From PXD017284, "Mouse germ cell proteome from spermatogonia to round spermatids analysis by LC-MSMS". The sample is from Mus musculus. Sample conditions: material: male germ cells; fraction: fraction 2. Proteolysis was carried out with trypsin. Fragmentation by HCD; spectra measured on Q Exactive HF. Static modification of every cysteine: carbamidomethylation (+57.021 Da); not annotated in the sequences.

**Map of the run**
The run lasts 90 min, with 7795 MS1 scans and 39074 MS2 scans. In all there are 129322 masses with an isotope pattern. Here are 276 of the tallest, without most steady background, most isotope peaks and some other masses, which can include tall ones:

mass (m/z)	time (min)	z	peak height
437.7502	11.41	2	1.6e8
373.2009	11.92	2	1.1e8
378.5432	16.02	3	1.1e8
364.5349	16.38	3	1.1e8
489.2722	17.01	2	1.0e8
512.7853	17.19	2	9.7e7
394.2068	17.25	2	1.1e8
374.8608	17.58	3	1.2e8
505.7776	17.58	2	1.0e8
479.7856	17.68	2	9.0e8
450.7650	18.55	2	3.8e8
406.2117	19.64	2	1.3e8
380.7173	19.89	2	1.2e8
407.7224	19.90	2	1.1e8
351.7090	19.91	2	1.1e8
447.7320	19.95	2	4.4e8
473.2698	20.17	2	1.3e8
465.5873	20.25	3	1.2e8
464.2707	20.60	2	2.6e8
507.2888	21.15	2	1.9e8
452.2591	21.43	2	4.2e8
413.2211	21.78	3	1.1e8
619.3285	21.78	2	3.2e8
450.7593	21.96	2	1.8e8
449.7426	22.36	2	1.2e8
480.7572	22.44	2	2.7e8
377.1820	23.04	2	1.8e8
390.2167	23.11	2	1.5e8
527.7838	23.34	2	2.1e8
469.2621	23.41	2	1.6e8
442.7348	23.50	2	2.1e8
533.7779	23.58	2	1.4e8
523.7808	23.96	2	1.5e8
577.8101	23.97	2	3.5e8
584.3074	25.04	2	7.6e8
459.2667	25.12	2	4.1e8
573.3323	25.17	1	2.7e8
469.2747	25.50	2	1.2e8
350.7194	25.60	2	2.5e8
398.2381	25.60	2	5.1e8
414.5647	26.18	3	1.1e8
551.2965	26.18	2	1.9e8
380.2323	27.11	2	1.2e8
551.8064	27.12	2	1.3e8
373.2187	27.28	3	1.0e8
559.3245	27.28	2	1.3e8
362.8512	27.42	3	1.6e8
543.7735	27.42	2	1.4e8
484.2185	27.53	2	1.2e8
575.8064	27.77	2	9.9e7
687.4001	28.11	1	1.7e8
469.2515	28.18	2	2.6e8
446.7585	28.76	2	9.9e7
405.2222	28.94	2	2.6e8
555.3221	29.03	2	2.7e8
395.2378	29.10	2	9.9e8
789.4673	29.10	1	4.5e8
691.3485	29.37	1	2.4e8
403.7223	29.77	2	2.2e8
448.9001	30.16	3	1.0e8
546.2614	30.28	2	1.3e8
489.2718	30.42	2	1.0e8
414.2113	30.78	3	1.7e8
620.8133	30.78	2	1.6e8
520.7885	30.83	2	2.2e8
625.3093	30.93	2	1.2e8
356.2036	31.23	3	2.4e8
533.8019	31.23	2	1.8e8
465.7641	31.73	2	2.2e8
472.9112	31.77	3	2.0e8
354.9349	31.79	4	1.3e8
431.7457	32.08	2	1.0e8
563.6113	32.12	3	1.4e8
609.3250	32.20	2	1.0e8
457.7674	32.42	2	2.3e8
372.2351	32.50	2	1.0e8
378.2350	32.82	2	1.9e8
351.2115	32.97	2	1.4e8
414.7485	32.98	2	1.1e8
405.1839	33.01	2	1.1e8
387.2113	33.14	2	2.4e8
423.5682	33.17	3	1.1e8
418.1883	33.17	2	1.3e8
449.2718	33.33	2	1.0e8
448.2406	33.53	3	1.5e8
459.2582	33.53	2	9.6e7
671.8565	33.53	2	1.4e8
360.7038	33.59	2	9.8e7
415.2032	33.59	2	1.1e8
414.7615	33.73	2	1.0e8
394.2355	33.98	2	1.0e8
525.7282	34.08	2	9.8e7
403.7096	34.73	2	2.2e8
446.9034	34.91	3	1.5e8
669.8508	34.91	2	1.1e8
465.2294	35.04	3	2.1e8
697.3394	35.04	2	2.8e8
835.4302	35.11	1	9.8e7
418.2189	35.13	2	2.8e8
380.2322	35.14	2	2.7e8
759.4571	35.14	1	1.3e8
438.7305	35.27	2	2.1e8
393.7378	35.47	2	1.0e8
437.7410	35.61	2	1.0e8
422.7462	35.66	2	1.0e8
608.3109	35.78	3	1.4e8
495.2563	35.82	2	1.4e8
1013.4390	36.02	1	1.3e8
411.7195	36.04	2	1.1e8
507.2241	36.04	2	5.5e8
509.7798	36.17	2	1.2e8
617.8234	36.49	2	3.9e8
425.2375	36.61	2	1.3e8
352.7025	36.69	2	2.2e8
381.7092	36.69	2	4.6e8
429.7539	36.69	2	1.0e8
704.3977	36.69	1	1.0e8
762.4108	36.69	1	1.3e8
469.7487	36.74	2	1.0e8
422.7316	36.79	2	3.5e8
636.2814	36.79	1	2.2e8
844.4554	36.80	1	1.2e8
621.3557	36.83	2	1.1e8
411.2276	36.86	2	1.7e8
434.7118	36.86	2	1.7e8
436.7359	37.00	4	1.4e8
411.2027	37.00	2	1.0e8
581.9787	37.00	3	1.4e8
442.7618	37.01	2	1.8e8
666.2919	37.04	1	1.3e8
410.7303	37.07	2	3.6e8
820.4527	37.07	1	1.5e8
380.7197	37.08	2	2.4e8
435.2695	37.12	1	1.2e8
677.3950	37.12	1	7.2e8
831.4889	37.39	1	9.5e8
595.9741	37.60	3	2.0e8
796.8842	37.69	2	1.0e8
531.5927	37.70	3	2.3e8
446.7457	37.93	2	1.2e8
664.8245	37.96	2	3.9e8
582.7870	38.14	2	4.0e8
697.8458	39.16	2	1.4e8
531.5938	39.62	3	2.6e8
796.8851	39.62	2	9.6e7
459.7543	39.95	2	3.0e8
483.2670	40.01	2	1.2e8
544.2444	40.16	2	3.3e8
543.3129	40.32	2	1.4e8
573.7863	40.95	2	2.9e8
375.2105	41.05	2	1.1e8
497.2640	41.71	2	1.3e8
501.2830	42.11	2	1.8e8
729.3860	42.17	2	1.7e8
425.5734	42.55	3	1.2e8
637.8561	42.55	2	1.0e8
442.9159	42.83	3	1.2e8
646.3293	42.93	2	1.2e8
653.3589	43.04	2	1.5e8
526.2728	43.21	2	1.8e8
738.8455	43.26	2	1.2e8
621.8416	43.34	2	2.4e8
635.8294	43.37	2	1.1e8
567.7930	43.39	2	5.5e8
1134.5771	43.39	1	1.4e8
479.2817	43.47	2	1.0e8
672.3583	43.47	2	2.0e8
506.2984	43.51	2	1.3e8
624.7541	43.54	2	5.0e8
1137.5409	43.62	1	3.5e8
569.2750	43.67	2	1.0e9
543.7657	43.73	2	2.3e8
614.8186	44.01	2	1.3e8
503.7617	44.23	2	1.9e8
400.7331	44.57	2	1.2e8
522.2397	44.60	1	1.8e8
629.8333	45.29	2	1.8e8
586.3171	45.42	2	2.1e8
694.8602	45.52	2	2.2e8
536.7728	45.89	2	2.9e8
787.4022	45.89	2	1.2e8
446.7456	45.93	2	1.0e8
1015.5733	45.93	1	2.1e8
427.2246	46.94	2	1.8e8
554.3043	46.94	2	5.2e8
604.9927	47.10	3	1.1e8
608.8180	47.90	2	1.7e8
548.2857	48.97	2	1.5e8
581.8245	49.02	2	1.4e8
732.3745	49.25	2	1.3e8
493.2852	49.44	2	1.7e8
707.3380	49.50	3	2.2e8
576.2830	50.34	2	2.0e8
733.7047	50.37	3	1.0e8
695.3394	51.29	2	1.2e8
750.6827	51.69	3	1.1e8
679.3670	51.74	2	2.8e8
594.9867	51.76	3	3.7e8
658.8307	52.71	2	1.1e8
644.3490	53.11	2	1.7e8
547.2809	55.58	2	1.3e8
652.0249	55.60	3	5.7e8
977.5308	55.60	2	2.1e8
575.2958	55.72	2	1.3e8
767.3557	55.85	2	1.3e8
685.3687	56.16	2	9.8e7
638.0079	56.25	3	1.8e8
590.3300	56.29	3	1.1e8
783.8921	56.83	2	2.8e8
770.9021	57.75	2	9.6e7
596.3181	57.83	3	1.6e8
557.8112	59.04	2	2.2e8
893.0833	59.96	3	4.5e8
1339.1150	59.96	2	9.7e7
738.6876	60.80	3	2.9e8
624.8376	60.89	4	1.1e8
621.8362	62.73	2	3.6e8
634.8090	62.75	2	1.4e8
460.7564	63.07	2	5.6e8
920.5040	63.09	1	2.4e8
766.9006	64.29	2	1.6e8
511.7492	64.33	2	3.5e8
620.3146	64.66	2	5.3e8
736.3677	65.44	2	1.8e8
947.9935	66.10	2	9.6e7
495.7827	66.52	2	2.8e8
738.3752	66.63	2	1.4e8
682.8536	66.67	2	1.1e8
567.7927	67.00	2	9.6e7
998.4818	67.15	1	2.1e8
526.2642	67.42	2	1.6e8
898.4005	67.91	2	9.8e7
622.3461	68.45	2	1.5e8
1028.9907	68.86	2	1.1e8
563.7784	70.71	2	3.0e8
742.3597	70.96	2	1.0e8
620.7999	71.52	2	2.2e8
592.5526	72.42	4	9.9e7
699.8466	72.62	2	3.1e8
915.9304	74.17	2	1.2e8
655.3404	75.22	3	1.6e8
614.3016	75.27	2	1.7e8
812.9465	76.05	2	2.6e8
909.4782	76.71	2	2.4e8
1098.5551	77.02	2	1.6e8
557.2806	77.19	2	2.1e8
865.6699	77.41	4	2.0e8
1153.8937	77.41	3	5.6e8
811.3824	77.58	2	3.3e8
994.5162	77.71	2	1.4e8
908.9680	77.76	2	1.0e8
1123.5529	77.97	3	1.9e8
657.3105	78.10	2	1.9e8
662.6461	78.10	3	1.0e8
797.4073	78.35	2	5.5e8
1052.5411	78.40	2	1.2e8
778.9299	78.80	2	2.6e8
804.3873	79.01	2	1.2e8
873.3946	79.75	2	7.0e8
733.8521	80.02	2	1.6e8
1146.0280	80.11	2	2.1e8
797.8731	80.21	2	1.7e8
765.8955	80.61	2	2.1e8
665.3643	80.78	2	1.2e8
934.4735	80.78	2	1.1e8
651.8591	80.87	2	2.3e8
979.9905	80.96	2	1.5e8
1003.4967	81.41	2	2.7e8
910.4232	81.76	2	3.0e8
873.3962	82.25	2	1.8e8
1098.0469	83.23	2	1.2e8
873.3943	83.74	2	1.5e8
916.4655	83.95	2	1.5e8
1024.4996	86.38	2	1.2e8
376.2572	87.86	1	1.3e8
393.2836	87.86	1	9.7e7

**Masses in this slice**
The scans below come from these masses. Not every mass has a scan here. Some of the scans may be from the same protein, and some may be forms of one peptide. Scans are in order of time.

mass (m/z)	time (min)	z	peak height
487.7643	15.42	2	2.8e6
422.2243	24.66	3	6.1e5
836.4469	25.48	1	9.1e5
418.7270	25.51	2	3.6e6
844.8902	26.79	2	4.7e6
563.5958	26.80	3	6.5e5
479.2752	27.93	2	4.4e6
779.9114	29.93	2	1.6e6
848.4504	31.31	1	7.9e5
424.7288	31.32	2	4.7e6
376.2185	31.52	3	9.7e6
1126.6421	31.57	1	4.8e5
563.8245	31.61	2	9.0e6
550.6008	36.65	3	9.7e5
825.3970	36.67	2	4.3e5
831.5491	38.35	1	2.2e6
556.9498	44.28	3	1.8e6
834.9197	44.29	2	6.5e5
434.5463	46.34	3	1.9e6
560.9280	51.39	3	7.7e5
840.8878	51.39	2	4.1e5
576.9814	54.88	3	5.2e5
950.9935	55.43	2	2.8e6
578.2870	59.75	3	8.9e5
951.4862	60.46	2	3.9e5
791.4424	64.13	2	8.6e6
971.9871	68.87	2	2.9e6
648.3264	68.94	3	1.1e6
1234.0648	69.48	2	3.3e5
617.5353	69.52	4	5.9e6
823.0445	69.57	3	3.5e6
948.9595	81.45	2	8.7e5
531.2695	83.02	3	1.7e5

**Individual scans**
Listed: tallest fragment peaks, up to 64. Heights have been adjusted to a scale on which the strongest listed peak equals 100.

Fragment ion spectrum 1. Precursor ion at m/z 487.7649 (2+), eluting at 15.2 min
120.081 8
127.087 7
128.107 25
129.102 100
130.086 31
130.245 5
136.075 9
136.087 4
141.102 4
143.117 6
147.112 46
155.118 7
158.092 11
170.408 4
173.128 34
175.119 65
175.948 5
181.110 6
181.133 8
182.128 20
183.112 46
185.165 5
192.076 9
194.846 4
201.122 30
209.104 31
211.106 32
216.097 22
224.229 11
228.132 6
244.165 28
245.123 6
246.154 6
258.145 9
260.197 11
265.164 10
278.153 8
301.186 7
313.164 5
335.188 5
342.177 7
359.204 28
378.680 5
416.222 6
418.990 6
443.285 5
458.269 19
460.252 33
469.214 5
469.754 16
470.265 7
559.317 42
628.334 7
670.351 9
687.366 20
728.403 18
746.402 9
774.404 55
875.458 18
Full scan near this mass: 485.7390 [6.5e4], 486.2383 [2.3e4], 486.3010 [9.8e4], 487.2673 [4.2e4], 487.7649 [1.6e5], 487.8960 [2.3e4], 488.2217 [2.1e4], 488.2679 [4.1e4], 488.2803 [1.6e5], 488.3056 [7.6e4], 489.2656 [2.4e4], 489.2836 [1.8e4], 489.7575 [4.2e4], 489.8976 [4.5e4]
What it could be:
1. VTSQVTPSR [confident, 99%]
Source protein: Sin3 associated polypeptide (Sap25, H3BLC5)
Peak identities:
ion	m/z
y1	175.119
y3	359.204
y4	460.252
y5	559.317
y6	687.366
y7	774.404
y8	875.458
b2	201.122
b4	416.222
y1-NH3	158.092
y2-NH3	245.123
y3-NH3	342.177
y6-NH3	670.351
y6-H2O(2+)	335.188
b2-H2O	183.112
a2	173.128
int SQ	216.097
int QV	228.132

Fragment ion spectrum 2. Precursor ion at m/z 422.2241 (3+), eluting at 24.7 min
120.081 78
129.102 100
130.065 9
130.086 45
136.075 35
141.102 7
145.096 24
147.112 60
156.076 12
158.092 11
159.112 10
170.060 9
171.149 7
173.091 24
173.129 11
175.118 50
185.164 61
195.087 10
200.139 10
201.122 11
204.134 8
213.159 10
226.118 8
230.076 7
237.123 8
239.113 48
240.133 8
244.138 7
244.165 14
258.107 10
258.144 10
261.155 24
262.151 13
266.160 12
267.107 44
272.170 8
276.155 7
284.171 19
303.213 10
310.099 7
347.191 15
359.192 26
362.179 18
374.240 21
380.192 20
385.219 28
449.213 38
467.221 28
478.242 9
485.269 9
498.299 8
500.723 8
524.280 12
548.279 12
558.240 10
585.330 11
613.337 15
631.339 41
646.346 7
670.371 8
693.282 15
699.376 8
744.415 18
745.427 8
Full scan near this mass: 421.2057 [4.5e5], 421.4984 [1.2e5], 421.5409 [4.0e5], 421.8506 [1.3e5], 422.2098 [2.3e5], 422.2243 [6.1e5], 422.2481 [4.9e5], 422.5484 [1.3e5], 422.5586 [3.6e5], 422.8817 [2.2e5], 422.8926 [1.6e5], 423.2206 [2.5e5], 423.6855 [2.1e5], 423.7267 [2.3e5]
What it could be:
1. HEISVNSITHK [confident, 99%]
Source protein: Zinc finger MYM-type protein 5 (Zmym5, Q3U2E2)
Peak identities:
ion	m/z
y1	147.112
y2	284.171
y3	385.219
y4	498.299
y5	585.330
y6	699.376
b2	267.107
b3	380.192
b4	467.221
y1-H2O	129.102
y1-NH3	130.086
y2-H2O	266.160
b3-H2O	362.179
b4-H2O	449.213
b5-H2O	548.279
a2	239.113

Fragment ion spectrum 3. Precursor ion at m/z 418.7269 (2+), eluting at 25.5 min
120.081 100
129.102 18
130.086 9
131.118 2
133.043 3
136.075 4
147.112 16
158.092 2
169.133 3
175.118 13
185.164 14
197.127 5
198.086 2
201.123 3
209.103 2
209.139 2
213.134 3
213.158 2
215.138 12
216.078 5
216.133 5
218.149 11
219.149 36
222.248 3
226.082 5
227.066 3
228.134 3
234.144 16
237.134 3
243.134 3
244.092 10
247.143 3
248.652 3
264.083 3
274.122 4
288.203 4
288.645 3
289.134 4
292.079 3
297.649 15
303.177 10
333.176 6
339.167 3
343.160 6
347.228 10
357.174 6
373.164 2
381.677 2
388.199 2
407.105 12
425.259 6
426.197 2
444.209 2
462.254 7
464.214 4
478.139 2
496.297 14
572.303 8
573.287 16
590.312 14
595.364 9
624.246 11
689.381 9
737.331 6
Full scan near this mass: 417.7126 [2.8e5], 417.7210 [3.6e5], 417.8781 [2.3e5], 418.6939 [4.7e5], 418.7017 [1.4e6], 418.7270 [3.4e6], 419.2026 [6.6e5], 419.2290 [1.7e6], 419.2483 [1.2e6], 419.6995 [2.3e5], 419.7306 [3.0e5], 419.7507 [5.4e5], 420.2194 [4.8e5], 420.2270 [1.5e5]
What it could be:
1. FVQDLSK [confident, 99%]
Source protein: UTP--glucose-1-phosphate uridylyltransferase (Ugp2, Q91ZJ5)
Peak identities:
ion	m/z
y1	147.112
y2	234.144
y3	347.228
y4	462.254
y5	590.312
y6	689.381
b2	247.143
y1-H2O	129.102
y1-NH3	130.086
y2-H2O	216.133
y5-H2O	572.303
y5-NH3	573.287
a2	219.149
int LS	201.123
int VQ	228.134
int QD	244.092
int VQD	343.160
int QDL	357.174
int QDLS	444.209
imm(F)	120.081
Likely interfering peptide: VLCMDAK, 2+, precursor 418.70. Ions: b2 213.158, y2 218.149, y3 333.176, y4 464.214, y5 624.246, y6 737.331

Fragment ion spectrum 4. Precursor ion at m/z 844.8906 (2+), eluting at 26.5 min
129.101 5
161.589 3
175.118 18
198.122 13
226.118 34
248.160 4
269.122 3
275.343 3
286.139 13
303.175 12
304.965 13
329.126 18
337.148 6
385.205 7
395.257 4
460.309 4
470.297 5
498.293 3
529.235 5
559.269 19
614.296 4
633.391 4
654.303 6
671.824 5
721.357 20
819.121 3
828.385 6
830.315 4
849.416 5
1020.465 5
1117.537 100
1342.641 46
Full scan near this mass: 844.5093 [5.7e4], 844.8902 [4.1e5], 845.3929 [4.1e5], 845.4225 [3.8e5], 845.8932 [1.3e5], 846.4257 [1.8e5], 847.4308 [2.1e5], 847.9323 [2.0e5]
What it could be:
1. MSQPQPGNQGPQTYR [fairly confident, 90%]
Source protein: RING-type E3 ubiquitin-protein ligase PPIL2 (Ppil2, Q9D787)
Peak identities:
ion	m/z
y1	175.118
y6	721.357
y7	849.416
y10	1117.537
y10(2+)	559.269
y12	1342.641
y12(2+)	671.824
y11-H2O(2+)	614.296
b3-H2O	329.126
int QP-CO	198.122
int QP	226.118
int PGN	269.122

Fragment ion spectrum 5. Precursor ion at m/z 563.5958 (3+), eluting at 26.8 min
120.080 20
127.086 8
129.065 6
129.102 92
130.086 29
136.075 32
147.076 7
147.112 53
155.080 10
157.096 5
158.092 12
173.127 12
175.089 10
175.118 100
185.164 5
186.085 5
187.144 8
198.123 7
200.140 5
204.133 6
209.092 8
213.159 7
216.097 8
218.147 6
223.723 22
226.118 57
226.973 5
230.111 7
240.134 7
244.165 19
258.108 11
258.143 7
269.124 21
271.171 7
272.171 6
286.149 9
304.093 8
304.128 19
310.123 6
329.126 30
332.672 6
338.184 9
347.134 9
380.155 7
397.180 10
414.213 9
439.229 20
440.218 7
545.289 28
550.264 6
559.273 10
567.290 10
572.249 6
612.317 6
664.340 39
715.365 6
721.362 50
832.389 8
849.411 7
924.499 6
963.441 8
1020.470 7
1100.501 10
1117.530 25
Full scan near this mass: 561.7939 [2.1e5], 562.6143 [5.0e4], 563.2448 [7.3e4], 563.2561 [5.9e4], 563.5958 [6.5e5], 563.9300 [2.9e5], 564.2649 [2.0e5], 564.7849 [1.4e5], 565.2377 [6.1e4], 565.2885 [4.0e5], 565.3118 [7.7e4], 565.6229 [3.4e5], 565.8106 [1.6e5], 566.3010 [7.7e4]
Same neutral mass as scan 4, at another charge and at about the same time. Recurring here: scan 4's y1, y6, y7, y10 and y10(2+).
What it could be:
1. MSQPQPGNQGPQTYR [confident, 99%]
Source protein: RING-type E3 ubiquitin-protein ligase PPIL2 (Ppil2, Q9D787)
Peak identities:
ion	m/z
y1	175.118
y2	338.184
y3	439.229
y4	567.290
y5	664.340
y5(2+)	332.672
y6	721.362
y7	849.411
y9	1020.470
y10	1117.530
y10(2+)	559.273
b3	347.134
b5	572.249
y1-NH3	158.092
y4-NH3	550.264
y7-NH3	832.389
y10-NH3	1100.501
b3-H2O	329.126
int PGN	269.124
int QPGN	397.180
imm(Y)	136.075

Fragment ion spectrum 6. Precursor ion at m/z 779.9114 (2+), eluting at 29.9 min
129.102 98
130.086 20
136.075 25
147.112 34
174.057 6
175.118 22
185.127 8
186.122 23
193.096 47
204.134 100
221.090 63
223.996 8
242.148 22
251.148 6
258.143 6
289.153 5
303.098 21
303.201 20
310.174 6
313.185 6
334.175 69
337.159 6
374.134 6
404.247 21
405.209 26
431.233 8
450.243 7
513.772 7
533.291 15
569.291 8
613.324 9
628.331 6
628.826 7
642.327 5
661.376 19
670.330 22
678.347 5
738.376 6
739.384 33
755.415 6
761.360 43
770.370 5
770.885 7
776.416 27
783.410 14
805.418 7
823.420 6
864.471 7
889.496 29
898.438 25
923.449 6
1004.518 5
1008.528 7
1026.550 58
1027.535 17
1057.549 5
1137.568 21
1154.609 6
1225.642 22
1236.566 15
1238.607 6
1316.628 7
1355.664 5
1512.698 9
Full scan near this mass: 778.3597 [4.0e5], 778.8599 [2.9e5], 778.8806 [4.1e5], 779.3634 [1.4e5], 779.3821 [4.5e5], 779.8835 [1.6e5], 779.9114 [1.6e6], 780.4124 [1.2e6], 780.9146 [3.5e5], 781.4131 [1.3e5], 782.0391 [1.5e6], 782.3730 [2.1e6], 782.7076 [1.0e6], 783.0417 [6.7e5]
What it could be:
1. GYIAQHLDKETVGK [confident, 99%]
Source protein: Arginine-hydroxylase NDUFAF5, mitochondrial (Ndufaf5, A2APY7)
Peak identities:
ion	m/z
y1	147.112
y2	204.134
y3	303.201
y4	404.247
y5	533.291
y6	661.376
y7	776.416
y8	889.496
y10	1154.609
y11	1225.642
y11(2+)	613.324
b2	221.090
b3	334.175
b4	405.209
b6	670.330
b7	783.410
b8	898.438
b9(2+)	513.772
b12(2+)	678.347
y1-H2O	129.102
y1-NH3	130.086
y2-H2O	186.122
b9-H2O	1008.528
b10-H2O	1137.568
b10-H2O(2+)	569.291
b11-H2O	1238.607
a2	193.096
a7	755.415
int IA	185.127
int HL	251.148
int KE	258.143
int IAQ	313.185
int AQH	337.159
int IAQH	450.243
imm(Y)	136.075

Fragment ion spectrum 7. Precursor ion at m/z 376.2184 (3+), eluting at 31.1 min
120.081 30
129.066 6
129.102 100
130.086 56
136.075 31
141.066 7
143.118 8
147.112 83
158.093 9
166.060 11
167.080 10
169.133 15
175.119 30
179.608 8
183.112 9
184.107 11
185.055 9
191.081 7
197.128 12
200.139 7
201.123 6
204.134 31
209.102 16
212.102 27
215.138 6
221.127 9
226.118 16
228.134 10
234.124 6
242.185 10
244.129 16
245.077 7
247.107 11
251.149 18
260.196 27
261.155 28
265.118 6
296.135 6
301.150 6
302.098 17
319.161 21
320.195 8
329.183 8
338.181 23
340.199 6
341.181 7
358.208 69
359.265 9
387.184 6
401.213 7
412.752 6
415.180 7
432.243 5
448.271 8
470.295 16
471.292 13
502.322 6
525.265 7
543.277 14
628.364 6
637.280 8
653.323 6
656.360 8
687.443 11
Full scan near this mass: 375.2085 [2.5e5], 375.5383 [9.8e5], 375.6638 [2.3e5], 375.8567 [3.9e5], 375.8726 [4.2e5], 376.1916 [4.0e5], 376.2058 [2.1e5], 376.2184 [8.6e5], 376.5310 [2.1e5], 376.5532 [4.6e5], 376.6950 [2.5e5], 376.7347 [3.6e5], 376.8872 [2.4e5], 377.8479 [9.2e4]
What it could be:
1. LKDEGLLPNK [confident, 99%]
Source protein: Leucine carboxyl methyltransferase 1 (Lcmt1, A2RTH5)
Peak identities:
ion	m/z
y1	147.112
y2	261.155
y3	358.208
y3(2+)	179.608
y4	471.292
b2	242.185
b5	543.277
b6	656.360
y1-H2O	129.102
y1-NH3	130.086
y2-NH3	244.129
y3-H2O	340.199
y3-NH3	341.181
b5-H2O	525.265
a6	628.364
int DEG	302.098
int DEGL	415.180

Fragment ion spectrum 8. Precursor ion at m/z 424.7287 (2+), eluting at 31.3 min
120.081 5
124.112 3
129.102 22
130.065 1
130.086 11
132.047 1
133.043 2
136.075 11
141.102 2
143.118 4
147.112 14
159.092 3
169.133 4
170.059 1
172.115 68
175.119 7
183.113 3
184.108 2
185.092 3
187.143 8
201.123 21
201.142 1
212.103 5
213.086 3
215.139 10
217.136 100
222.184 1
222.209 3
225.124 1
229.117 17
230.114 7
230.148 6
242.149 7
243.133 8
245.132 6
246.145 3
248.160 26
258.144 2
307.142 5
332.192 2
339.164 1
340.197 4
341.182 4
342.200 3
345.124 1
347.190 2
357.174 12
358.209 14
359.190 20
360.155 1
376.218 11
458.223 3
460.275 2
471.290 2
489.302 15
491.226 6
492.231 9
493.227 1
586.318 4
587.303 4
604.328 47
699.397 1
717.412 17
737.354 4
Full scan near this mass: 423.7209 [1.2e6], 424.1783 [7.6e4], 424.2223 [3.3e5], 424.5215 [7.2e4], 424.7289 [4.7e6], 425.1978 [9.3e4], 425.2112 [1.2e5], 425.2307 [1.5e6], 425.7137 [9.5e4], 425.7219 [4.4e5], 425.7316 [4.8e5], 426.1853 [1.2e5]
What it could be:
1. MIDIQTK [confident, 99%]
Source protein: 18S rRNA (guanine-N(7))-methyltransferase (Bud23, Q9CY21)
Peak identities:
ion	m/z
y1	147.112
y2	248.160
y3	376.218
y4	489.302
y5	604.328
y6	717.412
b2	245.132
b3	360.155
y1-H2O	129.102
y1-NH3	130.086
y2-H2O	230.148
y3-H2O	358.209
y3-NH3	359.190
y4-H2O	471.290
y5-H2O	586.318
y5-NH3	587.303
y6-H2O	699.397
a2	217.136
int ID-CO	201.123
int QT-H2O	212.103
int ID	229.117
int QT	230.114
int IQ	242.149
int IDI	342.200
int DIQ	357.174
int DIQT	458.223

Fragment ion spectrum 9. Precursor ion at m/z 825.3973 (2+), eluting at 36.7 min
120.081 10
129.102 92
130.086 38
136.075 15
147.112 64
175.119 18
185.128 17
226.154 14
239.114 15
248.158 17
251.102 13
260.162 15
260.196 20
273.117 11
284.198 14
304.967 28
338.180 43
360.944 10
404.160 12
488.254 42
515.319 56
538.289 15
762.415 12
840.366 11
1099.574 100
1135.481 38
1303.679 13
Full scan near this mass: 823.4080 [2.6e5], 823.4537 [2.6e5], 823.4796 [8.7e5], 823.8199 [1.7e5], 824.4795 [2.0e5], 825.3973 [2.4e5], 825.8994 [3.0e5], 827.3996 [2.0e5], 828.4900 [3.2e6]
What it could be:
1. MSQGFPSERDPSALK [fairly confident, 90%]
Source protein: Eukaryotic translation initiation factor 4 gamma 3 (Eif4g3, Q80XI3)
Peak identities:
ion	m/z
y1	147.112
y2	260.196
y5	515.319
y10	1099.574
b4	404.160
b10	1135.481
y1-H2O	129.102
y1-NH3	130.086
int AL	185.128
int SQG	273.117
imm(F)	120.081

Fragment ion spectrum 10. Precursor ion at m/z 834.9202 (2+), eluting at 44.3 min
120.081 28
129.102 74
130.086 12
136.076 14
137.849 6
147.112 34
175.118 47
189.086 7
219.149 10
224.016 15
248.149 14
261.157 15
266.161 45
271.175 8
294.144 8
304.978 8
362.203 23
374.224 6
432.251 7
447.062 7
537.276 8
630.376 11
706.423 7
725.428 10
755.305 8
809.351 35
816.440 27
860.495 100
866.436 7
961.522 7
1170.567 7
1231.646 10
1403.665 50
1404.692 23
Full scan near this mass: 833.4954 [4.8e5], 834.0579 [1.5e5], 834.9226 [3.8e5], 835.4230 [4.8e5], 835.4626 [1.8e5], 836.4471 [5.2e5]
What it could be:
1. HKGDQQDPLLSQFR [fairly confident, 90%]
Source protein: Gem (Nuclear organelle) associated protein 4 (Gemin4, Q6P6L6)
Peak identities:
ion	m/z
y1	175.118
y4	537.276
y7	860.495
y10	1231.646
b2	266.161
b7	809.351
b2-H2O	248.149
imm(F)	120.081

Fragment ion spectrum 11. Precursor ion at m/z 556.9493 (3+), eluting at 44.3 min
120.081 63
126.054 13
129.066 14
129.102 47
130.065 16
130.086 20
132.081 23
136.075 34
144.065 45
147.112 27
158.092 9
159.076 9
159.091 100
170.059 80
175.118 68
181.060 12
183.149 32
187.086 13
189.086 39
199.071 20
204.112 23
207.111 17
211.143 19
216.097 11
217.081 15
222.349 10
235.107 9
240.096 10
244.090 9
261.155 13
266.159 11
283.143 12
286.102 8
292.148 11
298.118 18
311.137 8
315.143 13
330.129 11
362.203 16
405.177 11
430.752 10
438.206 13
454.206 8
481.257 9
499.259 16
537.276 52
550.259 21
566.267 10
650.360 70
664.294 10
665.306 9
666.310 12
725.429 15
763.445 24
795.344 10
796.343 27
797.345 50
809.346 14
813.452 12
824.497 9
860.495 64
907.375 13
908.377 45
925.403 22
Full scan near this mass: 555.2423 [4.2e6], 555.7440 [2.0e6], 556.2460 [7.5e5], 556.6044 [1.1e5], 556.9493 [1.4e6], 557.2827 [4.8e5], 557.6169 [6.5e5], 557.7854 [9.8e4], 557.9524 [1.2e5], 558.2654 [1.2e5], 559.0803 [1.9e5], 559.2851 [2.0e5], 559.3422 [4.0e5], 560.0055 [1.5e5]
Same neutral mass as scan 10, at another charge and at about the same time. The peaks in common include scan 10's b2, b7, y1, y4 and y7.
What it could be:
1. HKGDQQDPLLSQFR [confident, 99%]
Source protein: Gem (Nuclear organelle) associated protein 4 (Gemin4, Q6P6L6)
Peak identities:
ion	m/z
y1	175.118
y4	537.276
y5	650.360
y6	763.445
y7	860.495
y7(2+)	430.752
b2	266.159
b4	438.206
b5	566.267
b7	809.346
b7(2+)	405.177
y1-NH3	158.092
imm(F)	120.081

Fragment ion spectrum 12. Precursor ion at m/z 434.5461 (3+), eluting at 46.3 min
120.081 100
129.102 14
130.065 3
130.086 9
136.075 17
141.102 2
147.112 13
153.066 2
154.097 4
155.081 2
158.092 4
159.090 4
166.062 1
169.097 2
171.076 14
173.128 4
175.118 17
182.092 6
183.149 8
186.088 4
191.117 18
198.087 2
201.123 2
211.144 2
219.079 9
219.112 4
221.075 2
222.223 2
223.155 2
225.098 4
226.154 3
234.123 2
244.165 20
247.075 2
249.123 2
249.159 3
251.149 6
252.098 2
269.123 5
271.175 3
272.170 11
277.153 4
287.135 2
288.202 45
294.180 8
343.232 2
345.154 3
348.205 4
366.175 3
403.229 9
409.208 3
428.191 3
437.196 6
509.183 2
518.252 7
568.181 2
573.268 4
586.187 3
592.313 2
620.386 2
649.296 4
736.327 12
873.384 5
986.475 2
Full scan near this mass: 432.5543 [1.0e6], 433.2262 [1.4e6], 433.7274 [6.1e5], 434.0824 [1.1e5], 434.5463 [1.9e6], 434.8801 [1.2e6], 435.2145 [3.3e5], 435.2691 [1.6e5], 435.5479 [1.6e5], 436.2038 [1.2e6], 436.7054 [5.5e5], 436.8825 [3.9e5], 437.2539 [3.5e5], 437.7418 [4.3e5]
What it could be:
1. FAPLHSMN[Deamidated]DLR [confident, 99%]
Source protein: Ubiquinone biosynthesis O-methyltransferase, mitochondrial (Coq3, Q8BMS4)
Peak identities:
ion	m/z
y1	175.118
y2	288.202
y3	403.229
y4	518.252
y5	649.296
y6	736.327
y7	873.384
y7(2+)	437.196
y8	986.475
b2	219.112
y1-NH3	158.092
y2-NH3	271.175
y7-H2O(2+)	428.191
a2	191.117
int AP-CO	141.102
int AP	169.097
int PL-CO	183.149
int PL	211.144
int SM	219.079
int LH-CO	223.155
int HS	225.098
int MN[Deamidated]	247.075
int LH	251.149
imm(F)	120.081

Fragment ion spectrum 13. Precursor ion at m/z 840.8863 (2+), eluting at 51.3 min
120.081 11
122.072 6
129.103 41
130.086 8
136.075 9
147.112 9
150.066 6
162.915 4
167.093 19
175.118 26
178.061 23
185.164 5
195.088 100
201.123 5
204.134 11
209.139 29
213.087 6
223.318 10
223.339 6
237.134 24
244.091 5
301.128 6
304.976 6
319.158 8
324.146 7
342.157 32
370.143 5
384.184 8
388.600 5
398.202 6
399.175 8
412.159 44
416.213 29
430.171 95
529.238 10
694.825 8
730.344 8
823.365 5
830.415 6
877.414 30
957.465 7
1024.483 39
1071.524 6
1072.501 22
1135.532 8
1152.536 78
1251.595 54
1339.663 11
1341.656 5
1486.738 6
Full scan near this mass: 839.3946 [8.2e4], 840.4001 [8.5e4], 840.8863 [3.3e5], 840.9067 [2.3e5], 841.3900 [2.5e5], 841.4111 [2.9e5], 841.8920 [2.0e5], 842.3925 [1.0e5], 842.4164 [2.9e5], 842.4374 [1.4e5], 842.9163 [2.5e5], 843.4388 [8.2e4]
What it could be:
1. EYHVQFFSNQPER [confident, 99%]
Source protein: Histone-lysine N-methyltransferase NSD3 (Nsd3, Q6P2L6)
Peak identities:
ion	m/z
y1	175.118
y6	730.344
y7	877.414
y8	1024.483
y9	1152.536
y10	1251.595
b3	430.171
b4	529.238
y3-NH3	384.184
b3-H2O	412.159
int HV-CO	209.139
int HV	237.134
int YH	301.128
imm(F)	120.081
imm(Y)	136.075

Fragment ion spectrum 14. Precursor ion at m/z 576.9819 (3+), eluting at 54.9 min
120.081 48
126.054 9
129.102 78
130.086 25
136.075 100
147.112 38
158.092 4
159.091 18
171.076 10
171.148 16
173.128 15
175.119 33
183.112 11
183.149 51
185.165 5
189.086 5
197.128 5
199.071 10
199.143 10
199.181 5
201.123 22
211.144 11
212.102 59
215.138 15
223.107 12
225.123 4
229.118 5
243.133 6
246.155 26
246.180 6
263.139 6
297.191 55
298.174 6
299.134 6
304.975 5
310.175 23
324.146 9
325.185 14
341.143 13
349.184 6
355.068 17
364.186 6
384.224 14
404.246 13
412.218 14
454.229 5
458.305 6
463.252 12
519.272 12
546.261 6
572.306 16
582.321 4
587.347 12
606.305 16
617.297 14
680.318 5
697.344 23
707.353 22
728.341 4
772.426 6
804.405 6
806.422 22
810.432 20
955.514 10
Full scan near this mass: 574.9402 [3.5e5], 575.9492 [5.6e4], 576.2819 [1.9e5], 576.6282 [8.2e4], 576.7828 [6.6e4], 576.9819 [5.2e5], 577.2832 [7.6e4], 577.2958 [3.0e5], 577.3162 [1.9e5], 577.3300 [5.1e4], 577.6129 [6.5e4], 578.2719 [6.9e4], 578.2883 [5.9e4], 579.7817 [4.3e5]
What it could be:
1. DLKPENILVTSN[Deamidated]GTVK [confident, 99%]
Source protein: Cyclin-dependent kinase 4 (Cdk4, P30285)
Peak identities:
ion	m/z
y1	147.112
y2	246.180
y4	404.246
y5	519.272
y6	606.305
y7	707.353
y8	806.422
b2	229.118
b6	697.344
b7	810.432
y1-H2O	129.102
y1-NH3	130.086
b6-NH3	680.318
a2	201.123
int PEN	341.143
int PENI	454.229

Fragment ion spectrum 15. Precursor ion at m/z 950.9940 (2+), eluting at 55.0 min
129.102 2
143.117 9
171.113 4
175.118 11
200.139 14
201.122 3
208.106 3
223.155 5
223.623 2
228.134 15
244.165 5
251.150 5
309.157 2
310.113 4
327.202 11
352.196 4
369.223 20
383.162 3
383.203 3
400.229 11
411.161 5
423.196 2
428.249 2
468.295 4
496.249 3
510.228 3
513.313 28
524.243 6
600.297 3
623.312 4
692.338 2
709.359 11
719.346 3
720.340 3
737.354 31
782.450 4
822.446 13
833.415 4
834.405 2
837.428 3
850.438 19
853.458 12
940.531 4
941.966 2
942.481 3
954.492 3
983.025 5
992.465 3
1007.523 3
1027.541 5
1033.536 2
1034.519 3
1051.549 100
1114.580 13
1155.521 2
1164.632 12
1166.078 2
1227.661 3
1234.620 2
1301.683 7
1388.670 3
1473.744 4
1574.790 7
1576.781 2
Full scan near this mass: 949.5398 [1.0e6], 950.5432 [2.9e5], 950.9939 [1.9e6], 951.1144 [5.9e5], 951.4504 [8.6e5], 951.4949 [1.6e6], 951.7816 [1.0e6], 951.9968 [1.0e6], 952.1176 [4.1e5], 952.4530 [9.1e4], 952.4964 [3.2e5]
What it could be:
1. NLVTGDHIPTPQDLPQR [confident, 99%]
Source protein: Alpha-endosulfine (Ensa, P60840)
Peak identities:
ion	m/z
y1	175.118
y3	400.229
y4	513.313
y7	853.458
y8	954.492
y9	1051.549
y10	1164.632
y11	1301.683
y13	1473.744
y14	1574.790
y15(2+)	837.428
b2	228.134
b3	327.202
b4	428.249
b6	600.297
b7	737.354
b8	850.438
b13	1388.670
y3-NH3	383.203
y9-H2O	1033.536
y9-NH3	1034.519
b7-H2O	719.346
b8-NH3	833.415
a2	200.139
a7	709.359
a8	822.446
precursor-NH3(2+)	942.481
int VT	201.122
int HI-CO	223.155
int HI	251.150
int GDH	310.113
int TGDH	411.161
int GDHI	423.196

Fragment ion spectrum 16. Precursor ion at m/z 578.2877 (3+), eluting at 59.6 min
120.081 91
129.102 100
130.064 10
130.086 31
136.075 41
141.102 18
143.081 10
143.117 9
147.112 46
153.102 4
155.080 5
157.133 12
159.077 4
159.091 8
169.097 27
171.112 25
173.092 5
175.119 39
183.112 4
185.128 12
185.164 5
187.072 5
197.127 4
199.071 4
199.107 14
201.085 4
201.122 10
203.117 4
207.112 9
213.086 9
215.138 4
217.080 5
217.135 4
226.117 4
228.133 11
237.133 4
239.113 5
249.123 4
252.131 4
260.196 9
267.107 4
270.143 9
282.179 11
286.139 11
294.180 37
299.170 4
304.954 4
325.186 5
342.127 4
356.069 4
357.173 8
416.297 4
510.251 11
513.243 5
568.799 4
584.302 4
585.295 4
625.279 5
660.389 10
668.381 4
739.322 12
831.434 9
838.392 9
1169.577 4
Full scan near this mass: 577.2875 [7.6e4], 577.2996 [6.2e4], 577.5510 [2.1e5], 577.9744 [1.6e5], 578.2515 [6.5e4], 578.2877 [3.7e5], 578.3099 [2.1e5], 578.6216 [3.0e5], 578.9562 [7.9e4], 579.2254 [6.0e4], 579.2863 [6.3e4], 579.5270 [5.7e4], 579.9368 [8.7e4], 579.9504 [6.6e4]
What it could be:
1. TPALVFEHVNN[Deamidated]TDFK [fairly confident, 95%]
Source protein: Casein kinase II subunit alpha (Csnk2a1, Q60737)
Peak identities:
ion	m/z
y1	147.112
y2	294.180
y4	510.251
y5	625.279
y6	739.322
y7	838.392
b2	199.107
b3	270.143
y1-H2O	129.102
y1-NH3	130.086
b3-H2O	252.131
a2	171.112
int PAL	282.179
int VFEH	513.243
imm(F)	120.081

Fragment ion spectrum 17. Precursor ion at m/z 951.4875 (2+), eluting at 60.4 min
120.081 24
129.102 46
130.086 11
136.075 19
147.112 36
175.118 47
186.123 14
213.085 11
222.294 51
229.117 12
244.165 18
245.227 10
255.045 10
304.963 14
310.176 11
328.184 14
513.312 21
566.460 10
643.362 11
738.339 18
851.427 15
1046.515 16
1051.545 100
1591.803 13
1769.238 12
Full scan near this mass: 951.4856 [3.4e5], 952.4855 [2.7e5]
Relative to scan 15, this peptide measures about 0.99 Da heavier. Recurring here: scan 15's y1, y4 and y9. Shifted by that mass: that scan's b2 to 229.117, b3 to 328.184, b7 to 738.339, b8 to 851.427.
What it could be:
1. N[Deamidated]LVTGDHIPTPQDLPQR [fairly confident, 90%]
Source protein: Alpha-endosulfine (Ensa, P60840)
Peak identities:
ion	m/z
y1	175.118
y4	513.312
y9	1051.545
b2	229.117
b3	328.184
b7	738.339
b8	851.427
b3-H2O	310.176

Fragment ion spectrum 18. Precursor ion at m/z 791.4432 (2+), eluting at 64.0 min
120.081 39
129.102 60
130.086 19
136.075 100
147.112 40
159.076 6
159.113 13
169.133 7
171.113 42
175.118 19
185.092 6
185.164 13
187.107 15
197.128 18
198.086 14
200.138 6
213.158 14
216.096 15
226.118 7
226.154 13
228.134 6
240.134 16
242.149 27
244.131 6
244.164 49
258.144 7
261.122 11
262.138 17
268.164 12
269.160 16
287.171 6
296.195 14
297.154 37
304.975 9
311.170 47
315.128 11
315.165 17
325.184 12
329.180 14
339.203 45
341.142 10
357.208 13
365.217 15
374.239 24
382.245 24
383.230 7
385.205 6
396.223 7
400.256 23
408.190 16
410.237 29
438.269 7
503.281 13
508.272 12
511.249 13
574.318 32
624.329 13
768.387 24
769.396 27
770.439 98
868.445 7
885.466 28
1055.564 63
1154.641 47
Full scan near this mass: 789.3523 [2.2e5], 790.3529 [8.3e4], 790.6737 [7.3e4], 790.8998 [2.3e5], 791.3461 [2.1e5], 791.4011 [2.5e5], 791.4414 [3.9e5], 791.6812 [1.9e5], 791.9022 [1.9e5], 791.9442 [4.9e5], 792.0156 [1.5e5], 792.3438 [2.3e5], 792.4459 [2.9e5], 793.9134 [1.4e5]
What it could be:
1. LGASVVGIDPVAENIK [confident, 99%]
Source protein: Ubiquinone biosynthesis O-methyltransferase, mitochondrial (Coq3, Q8BMS4)
Peak identities:
ion	m/z
y1	147.112
y3	374.239
y4	503.281
y5	574.318
y7	770.439
y8	885.466
y10	1055.564
y11	1154.641
b2	171.113
b3	242.149
b4	329.180
y1-H2O	129.102
y1-NH3	130.086
y8-NH3	868.445
b4-H2O	311.170
b5-H2O	410.237
int GAS-H2O	198.086
int GAS	216.096
int ASV-H2O	240.134
int ASV	258.144
int PVA	268.164
int AEN	315.128
int GASV	315.165
int VGID	385.205
int PVAEN	511.249

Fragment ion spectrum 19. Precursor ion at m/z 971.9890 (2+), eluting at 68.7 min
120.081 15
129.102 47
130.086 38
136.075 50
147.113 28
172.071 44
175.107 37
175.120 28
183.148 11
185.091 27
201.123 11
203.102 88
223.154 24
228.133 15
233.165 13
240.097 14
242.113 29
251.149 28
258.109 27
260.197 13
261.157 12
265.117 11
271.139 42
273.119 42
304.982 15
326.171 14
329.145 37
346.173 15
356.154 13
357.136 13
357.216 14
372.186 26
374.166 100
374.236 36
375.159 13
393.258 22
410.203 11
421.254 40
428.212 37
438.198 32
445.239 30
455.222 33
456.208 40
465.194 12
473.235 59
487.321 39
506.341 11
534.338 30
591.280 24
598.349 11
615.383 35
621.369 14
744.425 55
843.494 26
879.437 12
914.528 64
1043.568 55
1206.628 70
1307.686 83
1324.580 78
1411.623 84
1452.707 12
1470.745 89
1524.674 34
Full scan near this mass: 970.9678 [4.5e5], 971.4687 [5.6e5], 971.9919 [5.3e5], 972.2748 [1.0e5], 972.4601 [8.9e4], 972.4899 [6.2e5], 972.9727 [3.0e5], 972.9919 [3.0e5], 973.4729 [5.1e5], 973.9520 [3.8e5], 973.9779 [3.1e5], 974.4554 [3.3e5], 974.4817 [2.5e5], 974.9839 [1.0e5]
What it could be:
1. TTGNVYTYEAVEQLNIK [confident, 99%]
Source protein: RING-type E3 ubiquitin-protein ligase PPIL2 (Ppil2, Q9D787)
Peak identities:
ion	m/z
y1	147.113
y2	260.197
y3	374.236
y4	487.321
y5	615.383
y6	744.425
y7	843.494
y8	914.528
y9	1043.568
y10	1206.628
y11	1307.686
y12	1470.745
b2	203.102
b4	374.166
b5	473.235
y1-H2O	129.102
y1-NH3	130.086
y3-NH3	357.216
y5-NH3	598.349
b2-H2O	185.091
b3-H2O	242.113
b4-H2O	356.154
b4-NH3	357.136
b5-H2O	455.222
b5-NH3	456.208
a2	175.107
a4	346.173
a5	445.239
int GN	172.071
int LN	228.133
int EQ-H2O	240.097
int EQ	258.109
int YT	265.117
int GNV	271.139
int TGN	273.119
int TGNV	372.186
int AVEQ	428.212
int TYEA	465.194
imm(Y)	136.075

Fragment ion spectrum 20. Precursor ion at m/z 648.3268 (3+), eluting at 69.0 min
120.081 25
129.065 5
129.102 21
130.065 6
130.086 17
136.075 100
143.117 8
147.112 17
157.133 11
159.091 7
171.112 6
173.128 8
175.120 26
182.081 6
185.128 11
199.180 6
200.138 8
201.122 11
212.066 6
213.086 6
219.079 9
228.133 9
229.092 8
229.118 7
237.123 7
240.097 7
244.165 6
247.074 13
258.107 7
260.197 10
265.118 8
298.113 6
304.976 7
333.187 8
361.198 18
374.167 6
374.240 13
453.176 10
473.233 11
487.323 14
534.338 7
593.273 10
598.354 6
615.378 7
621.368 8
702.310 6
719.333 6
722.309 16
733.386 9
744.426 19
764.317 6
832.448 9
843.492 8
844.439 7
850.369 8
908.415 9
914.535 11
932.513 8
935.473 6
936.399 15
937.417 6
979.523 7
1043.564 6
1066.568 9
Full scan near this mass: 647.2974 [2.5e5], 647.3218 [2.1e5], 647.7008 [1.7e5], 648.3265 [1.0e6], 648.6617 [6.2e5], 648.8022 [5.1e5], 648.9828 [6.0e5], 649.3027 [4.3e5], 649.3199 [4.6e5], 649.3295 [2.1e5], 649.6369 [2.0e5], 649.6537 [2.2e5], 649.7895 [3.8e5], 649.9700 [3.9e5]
Same neutral mass as scan 19, at another charge and at about the same time. Recurring here: that scan's y2, y3, y4, y5, y6, y7, y8 and y9.
What it could be:
1. TTGNVYTYEAVEQLNIK [confident, 99%]
Source protein: RING-type E3 ubiquitin-protein ligase PPIL2 (Ppil2, Q9D787)
Peak identities:
ion	m/z
y1	147.112
y2	260.197
y3	374.240
y4	487.323
y4(2+)	244.165
y5	615.378
y6	744.426
y7	843.492
y8	914.535
y9	1043.564
b4	374.167
b5	473.233
y1-H2O	129.102
y1-NH3	130.086
y5-NH3	598.354
b7-H2O	719.333
imm(Y)	136.075

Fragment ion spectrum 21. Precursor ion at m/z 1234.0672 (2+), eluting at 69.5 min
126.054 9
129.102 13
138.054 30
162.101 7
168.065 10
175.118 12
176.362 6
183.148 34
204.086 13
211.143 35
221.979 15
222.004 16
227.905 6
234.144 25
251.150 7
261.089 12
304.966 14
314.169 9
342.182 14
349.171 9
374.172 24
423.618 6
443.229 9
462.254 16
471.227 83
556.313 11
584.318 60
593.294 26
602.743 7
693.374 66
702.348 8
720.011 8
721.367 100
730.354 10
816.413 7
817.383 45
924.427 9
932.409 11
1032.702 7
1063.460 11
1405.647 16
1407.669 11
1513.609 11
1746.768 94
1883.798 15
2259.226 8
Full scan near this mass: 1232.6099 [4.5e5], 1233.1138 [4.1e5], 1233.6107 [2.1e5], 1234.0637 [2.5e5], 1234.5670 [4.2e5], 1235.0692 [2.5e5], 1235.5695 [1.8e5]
What it could be:
1. PIMELHPEDTLQMDSHMLDSK [confident, 99%]
Source protein: Leucine carboxyl methyltransferase 1 (Lcmt1, A2RTH5)
Peak identities:
ion	m/z
y2	234.144
y3	349.171
y4	462.254
y5	593.294
y6	730.354
y7	817.383
y8	932.409
y9	1063.460
y12	1405.647
y15	1746.768
y16	1883.798
b2	211.143
b3	342.182
b4	471.227
b5	584.318
b6	721.367
y1-H2O	129.102
a2	183.148
a4	443.229
a5	556.313
a6	693.374
int LH	251.150
int ME	261.089
int IME	374.172

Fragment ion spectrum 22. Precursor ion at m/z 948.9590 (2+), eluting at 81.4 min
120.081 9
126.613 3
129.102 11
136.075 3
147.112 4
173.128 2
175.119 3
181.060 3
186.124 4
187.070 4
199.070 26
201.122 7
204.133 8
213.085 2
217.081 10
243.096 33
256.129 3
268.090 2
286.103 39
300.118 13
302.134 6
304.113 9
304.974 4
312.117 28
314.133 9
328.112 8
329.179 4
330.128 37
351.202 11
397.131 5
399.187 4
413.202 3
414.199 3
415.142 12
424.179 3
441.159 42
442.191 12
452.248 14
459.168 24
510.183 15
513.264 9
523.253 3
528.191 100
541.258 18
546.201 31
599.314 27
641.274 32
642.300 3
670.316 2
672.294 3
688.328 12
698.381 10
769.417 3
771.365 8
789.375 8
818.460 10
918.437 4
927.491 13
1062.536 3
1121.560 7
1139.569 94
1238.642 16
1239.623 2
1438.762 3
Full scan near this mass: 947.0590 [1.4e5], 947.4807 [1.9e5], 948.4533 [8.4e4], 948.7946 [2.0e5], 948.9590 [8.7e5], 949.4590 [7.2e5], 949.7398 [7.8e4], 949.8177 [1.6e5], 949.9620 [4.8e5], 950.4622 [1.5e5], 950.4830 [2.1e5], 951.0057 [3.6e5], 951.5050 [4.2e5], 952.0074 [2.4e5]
What it could be:
1. [Acetyl]-AESESLVPDTGAVFTFGK [confident, 99%]
Source protein: X-linked retinitis pigmentosa GTPase regulator (Rpgr, Q9R0X5)
Peak identities:
ion	m/z
y1	147.112
y2	204.133
y3	351.202
y4	452.248
y5	599.314
y6	698.381
y7	769.417
y9	927.491
y11	1139.569
y12	1238.642
y14	1438.762
b2	243.096
b3	330.128
b4	459.168
b5	546.201
y1-H2O	129.102
y2-H2O	186.124
y11-H2O	1121.560
b3-H2O	312.117
b4-H2O	441.159
b5-H2O	528.191
b6-H2O	641.274
a3	302.134
int SL-CO	173.128
int ES-H2O	199.070
int SL	201.122
int PD	213.085
int ES	217.081
int SES-H2O	286.103
int SES	304.113
int PDT	314.133
int TGAV	329.179
int VPDT	413.202
int PDTGA	442.191
int PDTGAV	541.258
imm(F)	120.081

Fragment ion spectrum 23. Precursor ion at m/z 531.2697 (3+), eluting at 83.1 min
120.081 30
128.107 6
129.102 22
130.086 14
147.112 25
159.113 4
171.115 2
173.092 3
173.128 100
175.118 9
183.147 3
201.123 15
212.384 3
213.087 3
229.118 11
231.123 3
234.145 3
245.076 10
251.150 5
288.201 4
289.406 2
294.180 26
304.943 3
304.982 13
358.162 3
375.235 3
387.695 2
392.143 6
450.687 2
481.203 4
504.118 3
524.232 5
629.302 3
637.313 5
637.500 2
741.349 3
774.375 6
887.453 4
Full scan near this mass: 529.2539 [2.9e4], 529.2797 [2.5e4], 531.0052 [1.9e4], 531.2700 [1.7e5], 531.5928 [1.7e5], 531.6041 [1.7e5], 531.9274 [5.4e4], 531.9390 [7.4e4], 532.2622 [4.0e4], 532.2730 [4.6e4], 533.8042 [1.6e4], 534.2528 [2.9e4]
What it could be:
1. SIIDEFLHIN[Deamidated]DFK [fairly confident, 95%]
Source protein: Eukaryotic translation initiation factor 4 gamma 3 (Eif4g3, Q80XI3)
Peak identities:
ion	m/z
y1	147.112
y2	294.180
y4	524.232
y5	637.313
y6	774.375
y6(2+)	387.695
y7	887.453
b2	201.123
y1-H2O	129.102
y1-NH3	130.086
a2	173.128
int ID	229.118
int DE	245.076
int LH	251.150
int IDE	358.162
int DEF	392.143
int HIN[Deamidated]D	481.203
imm(F)	120.081

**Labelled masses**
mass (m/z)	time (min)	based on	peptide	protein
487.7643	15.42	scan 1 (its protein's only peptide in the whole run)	VTSQVTPSR	Sap25 (rests on one peptide)
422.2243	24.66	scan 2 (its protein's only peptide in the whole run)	HEISVNSITHK	Zmym5 (rests on one peptide)
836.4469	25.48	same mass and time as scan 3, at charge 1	FVQDLSK	Ugp2
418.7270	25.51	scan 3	FVQDLSK	Ugp2
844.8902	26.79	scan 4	MSQPQPGNQGPQTYR	Ppil2
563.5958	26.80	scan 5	MSQPQPGNQGPQTYR	Ppil2
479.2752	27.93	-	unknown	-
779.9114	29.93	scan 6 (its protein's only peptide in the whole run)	GYIAQHLDKETVGK	Ndufaf5 (rests on one peptide)
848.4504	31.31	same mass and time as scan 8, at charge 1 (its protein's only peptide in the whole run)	MIDIQTK	Bud23 (rests on one peptide)
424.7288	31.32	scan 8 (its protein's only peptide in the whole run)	MIDIQTK	Bud23 (rests on one peptide)
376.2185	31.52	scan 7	LKDEGLLPNK	Lcmt1
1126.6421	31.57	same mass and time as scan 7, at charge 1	LKDEGLLPNK	Lcmt1
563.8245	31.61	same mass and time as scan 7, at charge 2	LKDEGLLPNK	Lcmt1
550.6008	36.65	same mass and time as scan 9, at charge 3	MSQGFPSERDPSALK	Eif4g3
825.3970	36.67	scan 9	MSQGFPSERDPSALK	Eif4g3
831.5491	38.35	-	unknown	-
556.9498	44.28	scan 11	HKGDQQDPLLSQFR	Gemin4
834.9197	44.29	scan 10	HKGDQQDPLLSQFR	Gemin4
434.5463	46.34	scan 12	FAPLHSMN[Deamidated]DLR	Coq3
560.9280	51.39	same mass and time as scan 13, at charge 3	EYHVQFFSNQPER	Nsd3
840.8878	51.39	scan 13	EYHVQFFSNQPER	Nsd3
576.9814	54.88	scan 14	DLKPENILVTSN[Deamidated]GTVK	Cdk4
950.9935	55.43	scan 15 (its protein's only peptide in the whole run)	NLVTGDHIPTPQDLPQR	Ensa (rests on one peptide)
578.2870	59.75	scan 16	TPALVFEHVNN[Deamidated]TDFK	Csnk2a1
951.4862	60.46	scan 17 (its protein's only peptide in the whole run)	N[Deamidated]LVTGDHIPTPQDLPQR	Ensa (rests on one peptide)
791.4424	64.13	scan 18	LGASVVGIDPVAENIK	Coq3
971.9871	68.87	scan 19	TTGNVYTYEAVEQLNIK	Ppil2
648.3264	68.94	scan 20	TTGNVYTYEAVEQLNIK	Ppil2
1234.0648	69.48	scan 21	PIMELHPEDTLQMDSHMLDSK	Lcmt1
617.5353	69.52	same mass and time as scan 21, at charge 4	PIMELHPEDTLQMDSHMLDSK	Lcmt1
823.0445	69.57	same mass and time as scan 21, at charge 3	PIMELHPEDTLQMDSHMLDSK	Lcmt1
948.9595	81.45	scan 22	[Acetyl]-AESESLVPDTGAVFTFGK	Rpgr
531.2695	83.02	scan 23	SIIDEFLHIN[Deamidated]DFK	Eif4g3

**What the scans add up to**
- Scans 4, 5, 19 and 20: 2 peptides of RING-type E3 ubiquitin-protein ligase PPIL2 (Ppil2, Q9D787). These scans cover residues 121-137 and 464-478 of its 521 residues.
- Scans 7 and 21: 2 peptides of Leucine carboxyl methyltransferase 1 (Lcmt1, A2RTH5). These scans cover residues 106-115 and 141-161 of its 332 residues.
- Scans 9 and 23: 2 peptides of Eukaryotic translation initiation factor 4 gamma 3 (Eif4g3, Q80XI3). These scans cover residues 543-557 and 1222-1234 of its 1579 residues.
- Scans 12 and 18: 2 peptides of Ubiquinone biosynthesis O-methyltransferase, mitochondrial (Coq3, Q8BMS4). These scans cover residues 115-125 and 168-183 of its 370 residues.